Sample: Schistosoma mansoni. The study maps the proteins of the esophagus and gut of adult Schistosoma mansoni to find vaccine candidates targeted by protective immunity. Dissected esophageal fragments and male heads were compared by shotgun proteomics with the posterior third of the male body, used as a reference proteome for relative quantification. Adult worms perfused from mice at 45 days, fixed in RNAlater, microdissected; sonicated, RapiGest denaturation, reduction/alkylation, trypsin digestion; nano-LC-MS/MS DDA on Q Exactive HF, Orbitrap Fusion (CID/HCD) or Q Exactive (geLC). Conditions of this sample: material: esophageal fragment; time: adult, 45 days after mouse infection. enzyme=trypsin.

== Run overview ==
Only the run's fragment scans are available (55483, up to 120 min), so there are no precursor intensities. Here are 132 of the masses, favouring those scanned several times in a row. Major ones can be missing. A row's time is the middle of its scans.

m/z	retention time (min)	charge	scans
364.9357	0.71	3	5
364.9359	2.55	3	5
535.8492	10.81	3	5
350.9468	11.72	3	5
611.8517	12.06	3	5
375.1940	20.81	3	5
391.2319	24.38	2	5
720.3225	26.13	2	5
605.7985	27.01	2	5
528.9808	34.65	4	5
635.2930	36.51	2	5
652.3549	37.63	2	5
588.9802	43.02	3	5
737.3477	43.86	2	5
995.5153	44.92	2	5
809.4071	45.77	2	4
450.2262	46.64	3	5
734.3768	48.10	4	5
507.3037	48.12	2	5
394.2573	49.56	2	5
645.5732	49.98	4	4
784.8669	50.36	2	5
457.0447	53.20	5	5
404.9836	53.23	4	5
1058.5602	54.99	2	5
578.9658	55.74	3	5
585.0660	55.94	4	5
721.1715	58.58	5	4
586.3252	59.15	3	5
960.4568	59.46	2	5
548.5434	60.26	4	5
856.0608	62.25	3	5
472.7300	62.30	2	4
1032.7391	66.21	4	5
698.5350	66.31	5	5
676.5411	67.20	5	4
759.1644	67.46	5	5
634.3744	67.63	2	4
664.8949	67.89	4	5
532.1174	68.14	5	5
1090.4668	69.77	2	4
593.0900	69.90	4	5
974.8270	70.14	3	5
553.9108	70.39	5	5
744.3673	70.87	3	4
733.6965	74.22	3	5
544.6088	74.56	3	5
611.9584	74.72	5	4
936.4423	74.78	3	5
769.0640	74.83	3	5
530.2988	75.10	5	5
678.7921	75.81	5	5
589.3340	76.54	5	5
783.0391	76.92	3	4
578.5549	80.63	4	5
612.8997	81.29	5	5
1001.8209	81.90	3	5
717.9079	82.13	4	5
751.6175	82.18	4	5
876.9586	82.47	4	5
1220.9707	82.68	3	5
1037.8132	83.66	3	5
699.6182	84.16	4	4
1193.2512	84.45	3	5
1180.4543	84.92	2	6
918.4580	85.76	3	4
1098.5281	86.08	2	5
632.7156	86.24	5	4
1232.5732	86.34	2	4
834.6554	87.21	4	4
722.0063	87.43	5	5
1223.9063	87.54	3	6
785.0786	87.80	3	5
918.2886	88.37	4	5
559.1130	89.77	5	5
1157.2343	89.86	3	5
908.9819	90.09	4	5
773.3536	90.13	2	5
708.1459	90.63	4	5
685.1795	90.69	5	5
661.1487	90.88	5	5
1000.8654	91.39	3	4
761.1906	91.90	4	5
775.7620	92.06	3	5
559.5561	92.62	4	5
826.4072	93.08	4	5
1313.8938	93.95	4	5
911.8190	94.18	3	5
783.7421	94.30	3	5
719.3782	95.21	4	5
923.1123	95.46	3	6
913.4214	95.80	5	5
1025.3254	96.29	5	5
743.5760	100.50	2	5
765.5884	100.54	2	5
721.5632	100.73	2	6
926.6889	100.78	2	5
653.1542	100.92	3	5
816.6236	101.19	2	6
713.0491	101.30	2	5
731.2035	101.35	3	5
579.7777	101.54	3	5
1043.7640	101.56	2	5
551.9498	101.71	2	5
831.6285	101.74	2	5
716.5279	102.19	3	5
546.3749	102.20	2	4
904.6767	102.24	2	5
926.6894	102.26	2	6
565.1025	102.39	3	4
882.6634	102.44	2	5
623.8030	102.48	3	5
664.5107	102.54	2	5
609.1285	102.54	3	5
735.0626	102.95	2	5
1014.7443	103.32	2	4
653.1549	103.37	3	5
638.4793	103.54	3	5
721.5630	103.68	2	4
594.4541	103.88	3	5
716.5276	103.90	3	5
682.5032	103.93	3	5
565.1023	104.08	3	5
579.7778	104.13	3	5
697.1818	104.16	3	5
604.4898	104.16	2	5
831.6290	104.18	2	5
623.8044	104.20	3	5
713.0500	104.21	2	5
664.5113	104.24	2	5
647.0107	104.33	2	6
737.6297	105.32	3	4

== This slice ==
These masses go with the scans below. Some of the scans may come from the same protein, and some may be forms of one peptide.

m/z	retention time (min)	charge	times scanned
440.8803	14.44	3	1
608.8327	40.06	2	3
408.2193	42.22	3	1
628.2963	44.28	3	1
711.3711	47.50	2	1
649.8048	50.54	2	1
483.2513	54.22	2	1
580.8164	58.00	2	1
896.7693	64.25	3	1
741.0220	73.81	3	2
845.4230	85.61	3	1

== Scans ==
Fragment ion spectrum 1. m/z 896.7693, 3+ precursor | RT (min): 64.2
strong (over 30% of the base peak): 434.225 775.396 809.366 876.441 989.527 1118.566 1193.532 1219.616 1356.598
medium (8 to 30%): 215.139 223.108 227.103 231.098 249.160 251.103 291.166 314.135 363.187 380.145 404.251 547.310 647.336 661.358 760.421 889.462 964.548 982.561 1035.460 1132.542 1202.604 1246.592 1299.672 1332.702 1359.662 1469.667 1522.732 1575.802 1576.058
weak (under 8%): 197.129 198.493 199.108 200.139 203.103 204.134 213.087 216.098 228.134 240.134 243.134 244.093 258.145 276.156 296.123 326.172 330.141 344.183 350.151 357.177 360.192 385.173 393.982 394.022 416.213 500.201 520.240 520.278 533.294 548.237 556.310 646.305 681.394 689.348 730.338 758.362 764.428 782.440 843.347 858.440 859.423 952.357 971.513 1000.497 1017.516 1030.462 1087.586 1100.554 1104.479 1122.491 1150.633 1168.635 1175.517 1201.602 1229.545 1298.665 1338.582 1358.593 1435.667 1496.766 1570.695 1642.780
Peak assignments: 276.16 = y2, 363.19 = y3, 434.23 = y4, 547.31 = y5, 661.36 = y6, 775.40 = y7, 876.44 = y8, 989.53 = y9, 1118.57 = y10, 1219.62 = y11, 1332.70 = y12, 520.28 = b4, 809.37 = b7, 1035.46 = b9, 1122.49 = b10, 1193.53 = b11, 1356.60 = b12, 1469.67 = b13, 258.15 = y2-18, 416.21 = y4-18, 758.36 = y7-17, 858.44 = y8-18, 859.42 = y8-17, 971.51 = y9-18, 1100.55 = y10-18, 1201.60 = y11-18, 1202.60 = y11-17, 1104.48 = b10-18, 1175.52 = b11-18, 1338.58 = b12-18, 197.13 = int. IT-18, 199.11 = int. PE-28, 200.14 = int. NI-28, 203.10 = int. TE-28, 213.09 = int. DP, 215.14 = int. IT, 216.10 = int. TN, 227.10 = int. PE, 228.13 = int. NI, 231.10 = int. TE, 243.13 = int. EL, 296.12 = int. PES-18, 314.14 = int. PES, 326.17 = int. ITE-18, 330.14 = int. TNN, 344.18 = int. ITE, 385.17 = int. PESA, 548.24 = int. PESAY
Match: YKIDSSDPESAYITELTNNIASEK (confident, 99%)

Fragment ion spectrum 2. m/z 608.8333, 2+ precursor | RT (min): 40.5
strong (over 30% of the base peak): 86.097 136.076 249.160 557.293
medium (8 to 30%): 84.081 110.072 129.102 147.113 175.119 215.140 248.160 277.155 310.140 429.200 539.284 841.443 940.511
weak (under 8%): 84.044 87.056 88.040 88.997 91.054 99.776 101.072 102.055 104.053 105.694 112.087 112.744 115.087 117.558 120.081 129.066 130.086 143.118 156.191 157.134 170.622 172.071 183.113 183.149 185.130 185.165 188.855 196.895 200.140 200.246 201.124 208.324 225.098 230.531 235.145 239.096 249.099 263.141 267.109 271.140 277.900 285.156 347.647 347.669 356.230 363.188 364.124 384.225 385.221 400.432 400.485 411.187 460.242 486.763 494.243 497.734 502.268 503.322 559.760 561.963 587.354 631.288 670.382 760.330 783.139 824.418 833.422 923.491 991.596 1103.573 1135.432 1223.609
Peak assignments: 147.11 = y1, 248.16 = y2, 363.19 = y3, 460.24 = y4, 557.29 = y5, 670.38 = y6, 841.44 = y8, 940.51 = y9, 1103.57 = y10, 277.16 = b2, 129.10 = y1-18, 130.09 = y1-17, 539.28 = y5-18, 824.42 = y8-17, 923.49 = y9-17, 249.16 = a2, 172.07 = int. GN, 235.15 = int. YV-28, 263.14 = int. YV, 271.14 = int. VGN, 285.16 = int. GNL, 310.14 = int. PPD, 384.23 = int. VGNL, 411.19 = int. PPDT, 84.08 = imm K-17, 86.10 = imm L/I, 87.06 = imm N, 88.04 = imm D, 136.08 = imm Y
Match: IYVGNLPPDTK (confident, 99%)
Probably mixed in: RLDMDEALVR, 2+, precursor 609.32. Ions: 175.12 = y1, 385.22 = b3, 587.35 = y5, 631.29 = b5, 760.33 = b6, 833.42 = y7

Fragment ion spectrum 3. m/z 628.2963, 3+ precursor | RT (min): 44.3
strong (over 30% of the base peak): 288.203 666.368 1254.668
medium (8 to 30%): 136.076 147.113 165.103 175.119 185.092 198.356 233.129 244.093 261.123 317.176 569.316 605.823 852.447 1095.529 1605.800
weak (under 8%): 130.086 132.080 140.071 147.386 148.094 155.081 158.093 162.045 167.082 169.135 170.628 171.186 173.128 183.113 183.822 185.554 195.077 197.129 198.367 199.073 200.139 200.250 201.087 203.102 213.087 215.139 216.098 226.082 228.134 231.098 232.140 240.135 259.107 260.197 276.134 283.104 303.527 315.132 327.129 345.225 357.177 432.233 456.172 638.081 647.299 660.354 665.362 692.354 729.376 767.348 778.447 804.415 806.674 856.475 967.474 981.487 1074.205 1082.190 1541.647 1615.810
Peak assignments: 175.12 = y1, 232.14 = y2, 345.23 = y3, 569.32 = y5, 666.37 = y6, 852.45 = y7, 981.49 = y8, 1095.53 = y9, 231.10 = b2, 158.09 = y1-17, 213.09 = b2-18, 327.13 = b3-18, 456.17 = b4-18, 203.10 = a2, 315.13 = int. NEA, 357.18 = int. ELN
Match: ETNEAELNEWPHSIGR at M+1 (confident, 99%)

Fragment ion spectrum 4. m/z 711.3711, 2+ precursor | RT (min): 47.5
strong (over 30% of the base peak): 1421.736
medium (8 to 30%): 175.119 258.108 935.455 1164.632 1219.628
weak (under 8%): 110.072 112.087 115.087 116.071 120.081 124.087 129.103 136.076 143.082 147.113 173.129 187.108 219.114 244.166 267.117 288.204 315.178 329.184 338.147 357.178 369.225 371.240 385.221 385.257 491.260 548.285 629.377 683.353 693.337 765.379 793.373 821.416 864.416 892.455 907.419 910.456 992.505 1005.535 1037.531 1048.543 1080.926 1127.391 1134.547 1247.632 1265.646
Peak assignments: 175.12 = y1, 288.20 = y2, 629.38 = y5, 187.11 = b2, 793.37 = b7, 907.42 = b8, 1134.55 = b10, 1247.63 = b11, 385.22 = y3-17, 765.38 = a7, 1421.74 = parent, 112.09 = imm R-17, 136.08 = imm Y
Match: SVNYDITNINLR (possible, 50%); alternatively other (possible, 50%)

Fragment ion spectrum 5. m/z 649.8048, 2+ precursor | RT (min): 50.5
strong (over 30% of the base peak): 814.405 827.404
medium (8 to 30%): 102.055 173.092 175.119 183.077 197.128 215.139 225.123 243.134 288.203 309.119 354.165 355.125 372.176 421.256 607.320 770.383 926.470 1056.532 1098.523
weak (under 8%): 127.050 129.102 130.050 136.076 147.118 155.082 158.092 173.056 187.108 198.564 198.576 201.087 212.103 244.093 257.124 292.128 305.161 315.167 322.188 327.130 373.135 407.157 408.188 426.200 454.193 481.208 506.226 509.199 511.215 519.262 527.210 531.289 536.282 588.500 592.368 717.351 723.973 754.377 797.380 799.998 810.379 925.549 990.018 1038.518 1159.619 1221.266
Peak assignments: 175.12 = y1, 322.19 = y2, 421.26 = y3, 536.28 = y4, 607.32 = y5, 770.38 = y6, 827.40 = y7, 926.47 = y8, 1098.52 = y10, 201.09 = b2, 373.14 = b4, 158.09 = y1-17, 305.16 = y2-17, 519.26 = y4-17, 810.38 = y7-17, 183.08 = b2-18, 355.13 = b4-18, 454.19 = b5-18, 511.22 = b6-18, 102.06 = a1, 173.09 = a2, 173.06 = int. GD, 244.09 = int. AGD, 292.13 = int. GYA, 407.16 = int. GYAD, 136.08 = imm Y
Match: EAGDVGYADVFR (confident, 99%)
Probably mixed in: EIEIPGEQDLR, 2+, precursor 649.83. Ions: 243.13 = b2, 288.20 = y2, 372.18 = b3, 531.29 = y4, 717.35 = y6, 814.41 = y7, 1056.53 = y9

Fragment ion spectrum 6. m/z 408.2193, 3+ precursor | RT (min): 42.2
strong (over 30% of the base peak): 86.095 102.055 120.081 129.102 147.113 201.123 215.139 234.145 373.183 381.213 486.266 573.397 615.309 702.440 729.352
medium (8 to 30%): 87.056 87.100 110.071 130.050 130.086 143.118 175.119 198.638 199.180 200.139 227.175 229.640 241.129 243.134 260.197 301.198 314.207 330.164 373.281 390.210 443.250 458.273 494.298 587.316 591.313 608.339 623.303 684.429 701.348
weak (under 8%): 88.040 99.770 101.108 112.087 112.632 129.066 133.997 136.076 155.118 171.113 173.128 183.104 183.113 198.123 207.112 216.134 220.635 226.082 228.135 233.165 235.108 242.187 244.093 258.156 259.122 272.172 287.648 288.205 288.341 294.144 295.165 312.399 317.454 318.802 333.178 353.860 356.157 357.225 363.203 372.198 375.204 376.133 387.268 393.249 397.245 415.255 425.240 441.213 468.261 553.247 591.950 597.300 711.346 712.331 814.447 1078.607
Peak assignments: 147.11 = y1, 234.15 = y2, 381.21 = y3, 494.30 = y4, 608.34 = y5, 258.16 = b2, 373.18 = b3, 486.27 = b4, 615.31 = b5, 729.35 = b6, 129.10 = y1-18, 130.09 = y1-17, 216.13 = y2-18, 363.20 = y3-18, 591.31 = y5-17, 241.13 = b2-17, 356.16 = b3-17, 468.26 = b4-18, 597.30 = b5-18, 711.35 = b6-18, 712.33 = b6-17, 458.27 = a4, 587.32 = a5, 200.14 = int. NL-28, 207.11 = int. FS-28, 215.14 = int. IE-28, 226.08 = int. EN-18, 228.14 = int. NL, 235.11 = int. FS, 243.13 = int. IE, 244.09 = int. EN, 375.20 = int. NLF, 86.10 = imm L/I, 87.06 = imm N, 88.04 = imm D, 101.11 = imm K, 102.06 = imm E, 112.09 = imm R-17, 120.08 = imm F
Match: TRDIENLFSK (confident, 99%)

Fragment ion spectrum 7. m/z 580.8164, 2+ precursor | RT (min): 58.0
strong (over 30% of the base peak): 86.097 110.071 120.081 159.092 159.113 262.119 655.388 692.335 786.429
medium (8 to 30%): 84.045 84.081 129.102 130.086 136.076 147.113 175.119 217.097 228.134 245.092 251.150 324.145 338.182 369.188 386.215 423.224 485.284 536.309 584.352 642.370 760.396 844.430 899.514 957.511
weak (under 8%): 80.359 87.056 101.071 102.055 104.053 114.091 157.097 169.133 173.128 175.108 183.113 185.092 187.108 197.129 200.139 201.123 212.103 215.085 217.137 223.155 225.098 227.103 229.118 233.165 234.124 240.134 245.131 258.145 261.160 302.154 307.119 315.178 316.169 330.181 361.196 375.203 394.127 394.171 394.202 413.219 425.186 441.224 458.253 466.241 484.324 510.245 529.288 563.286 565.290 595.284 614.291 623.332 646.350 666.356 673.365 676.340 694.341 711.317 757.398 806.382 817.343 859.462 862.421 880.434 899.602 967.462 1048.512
Peak assignments: 175.12 = y1, 386.22 = y3, 485.28 = y4, 584.35 = y5, 655.39 = y6, 786.43 = y7, 899.51 = y8, 262.12 = b2, 375.20 = b3, 369.19 = y3-17, 245.09 = b2-17, 234.12 = a2, 169.13 = int. VP-28, 197.13 = int. VP, 200.14 = int. NI-28, 212.10 = int. PN, 217.14 = int. IM-28, 228.13 = int. NI, 245.13 = int. IM, 302.15 = int. MAV, 316.17 = int. IMA, 86.10 = imm L/I, 87.06 = imm N, 104.05 = imm M, 120.08 = imm F
Match: FNIMAVVPNR (confident, 99%)
Probably mixed in: SVWHLQEVSHLFEK, 3+, precursor 580.30. Ions: 147.11 = y1, 187.11 = b2, 423.22 = y3, 510.25 = b4, 536.31 = y4, 623.33 = b5, 673.37 = y5, 760.40 = y6, 859.46 = y7, 880.43 = b7

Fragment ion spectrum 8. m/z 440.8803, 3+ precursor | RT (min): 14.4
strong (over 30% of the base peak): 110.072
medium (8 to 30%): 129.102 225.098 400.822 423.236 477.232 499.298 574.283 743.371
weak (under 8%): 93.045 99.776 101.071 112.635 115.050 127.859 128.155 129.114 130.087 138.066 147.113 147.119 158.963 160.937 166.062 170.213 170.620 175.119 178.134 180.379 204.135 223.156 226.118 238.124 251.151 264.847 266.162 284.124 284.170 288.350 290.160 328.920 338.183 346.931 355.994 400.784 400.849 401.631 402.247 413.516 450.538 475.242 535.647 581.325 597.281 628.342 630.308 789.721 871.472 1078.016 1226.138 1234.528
Peak assignments: 147.11 = y1, 204.14 = y2, 477.23 = y5, 574.28 = y6, 225.10 = b2, 338.18 = b3, 475.24 = b4, 238.12 = b4(2+), 129.10 = y1-18, 130.09 = y1-17, 223.16 = int. IH-28, 251.15 = int. IH, 284.12 = int. PGE, 110.07 = imm H
Match: HSIHASNPGESGK (confident, 99%)
Probably mixed in: HSSHKDEPINR, 3+, precursor 440.55. Ions: 175.12 = y1, 402.25 = y3, 499.30 = y4, 628.34 = y5, 743.37 = y6

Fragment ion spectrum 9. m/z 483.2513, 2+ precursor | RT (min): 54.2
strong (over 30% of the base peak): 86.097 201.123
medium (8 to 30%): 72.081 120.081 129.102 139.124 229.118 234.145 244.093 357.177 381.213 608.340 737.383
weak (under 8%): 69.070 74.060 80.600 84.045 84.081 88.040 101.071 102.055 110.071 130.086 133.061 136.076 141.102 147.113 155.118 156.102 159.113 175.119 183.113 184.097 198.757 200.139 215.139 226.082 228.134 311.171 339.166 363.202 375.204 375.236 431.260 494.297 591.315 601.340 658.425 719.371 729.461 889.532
Relative to scan 6, the neutral mass is about 257.15 Da lighter. The peaks in common include that scan's y1, y2, y3, y4 and y5. Moved by the same mass: scan 6's b4 to 229.12 (b2 here).
Peak assignments: 147.11 = y1, 234.15 = y2, 381.21 = y3, 494.30 = y4, 608.34 = y5, 737.38 = y6, 229.12 = b2, 129.10 = y1-18, 130.09 = y1-17, 363.20 = y3-18, 591.32 = y5-17, 719.37 = y6-18, 88.04 = a1, 201.12 = a2, 200.14 = int. NL-28, 226.08 = int. EN-18, 228.13 = int. NL, 244.09 = int. EN, 339.17 = int. IEN-18, 357.18 = int. IEN, 375.20 = int. NLF, 84.05 = imm E-18, 84.08 = imm K-17, 86.10 = imm L/I, 102.06 = imm E, 120.08 = imm F
Match: DIENLFSK (confident, 99%)

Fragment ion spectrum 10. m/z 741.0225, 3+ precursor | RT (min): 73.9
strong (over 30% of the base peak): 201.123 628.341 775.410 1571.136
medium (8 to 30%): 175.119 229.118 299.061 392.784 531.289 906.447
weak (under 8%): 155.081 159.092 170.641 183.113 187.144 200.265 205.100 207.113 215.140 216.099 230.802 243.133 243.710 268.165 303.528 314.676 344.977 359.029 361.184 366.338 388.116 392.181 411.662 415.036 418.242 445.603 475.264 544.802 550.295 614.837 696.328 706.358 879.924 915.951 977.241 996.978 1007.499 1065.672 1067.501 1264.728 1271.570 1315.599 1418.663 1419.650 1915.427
Peak assignments: -
Match: not identified

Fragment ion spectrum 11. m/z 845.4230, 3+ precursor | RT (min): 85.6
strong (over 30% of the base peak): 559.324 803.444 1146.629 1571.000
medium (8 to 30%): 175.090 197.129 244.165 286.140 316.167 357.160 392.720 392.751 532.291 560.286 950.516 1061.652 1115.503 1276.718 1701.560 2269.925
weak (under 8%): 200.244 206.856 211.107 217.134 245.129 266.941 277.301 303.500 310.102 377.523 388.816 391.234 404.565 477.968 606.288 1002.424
Peak assignments: 244.17 = y2, 391.23 = y3, 559.32 = y5, 803.44 = y7, 950.52 = y8, 1146.63 = y10, 1002.42 = b10, 1115.50 = b11, 175.09 = a2, 316.17 = int. FPA, 357.16 = int. C(+57.02)PV, 560.29 = int. PFPAF
Match: AMEEAGNLDAIIC(+57.02)PVFPFPAFPK (probable, 90%)

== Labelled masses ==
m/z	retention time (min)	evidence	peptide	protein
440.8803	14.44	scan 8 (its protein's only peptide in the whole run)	HSIHASNPGESGK	Putative cationic amino acid transporter (G4VCI8) (rests on one peptide)
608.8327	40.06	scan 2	IYVGNLPPDTK	Arginine/serine-rich splicing factor, putative (A0A5K4F676)
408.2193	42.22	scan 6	TRDIENLFSK	Arginine/serine-rich splicing factor, putative (A0A5K4F676)
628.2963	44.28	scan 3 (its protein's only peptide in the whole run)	ETNEAELNEWPHSIGR at M+1	Putative cationic amino acid transporter (G4VCI8) (rests on one peptide)
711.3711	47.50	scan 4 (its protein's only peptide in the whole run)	SVNYDITNINLR (uncertain)	WAPL domain-containing protein (A0A3Q0KTT8), if the peptide is right (rests on one peptide)
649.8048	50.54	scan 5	EAGDVGYADVFR	Arginine/serine-rich splicing factor, putative (A0A5K4F676)
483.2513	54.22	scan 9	DIENLFSK	Arginine/serine-rich splicing factor, putative (A0A5K4F676)
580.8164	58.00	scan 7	FNIMAVVPNR	Ubiquitin carboxyl-terminal hydrolase (G4V7F4)
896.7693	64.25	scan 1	YKIDSSDPESAYITELTNNIASEK	Ubiquitin carboxyl-terminal hydrolase (G4V7F4)
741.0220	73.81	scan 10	unlabelled	-
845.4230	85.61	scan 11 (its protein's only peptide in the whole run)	AMEEAGNLDAIIC(+57.02)PVFPFPAFPK	Putative fatty-acid amide hydrolase (A0A3Q0KS85) (rests on one peptide)

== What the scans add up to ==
- Scans 1 and 7: 2 peptides of Ubiquitin carboxyl-terminal hydrolase (G4V7F4). These scans cover residues 213-222 and 233-256 of its 319 residues.
- Scans 2, 5, 6 and 9: 4 peptides of Arginine/serine-rich splicing factor, putative (A0A5K4F676). These scans cover residues 8-28 and 140-151 of its 224 residues.
- Scans 3 and 8: 2 peptides of Putative cationic amino acid transporter (G4VCI8). These scans cover residues 453-468 and 599-611 of its 647 residues.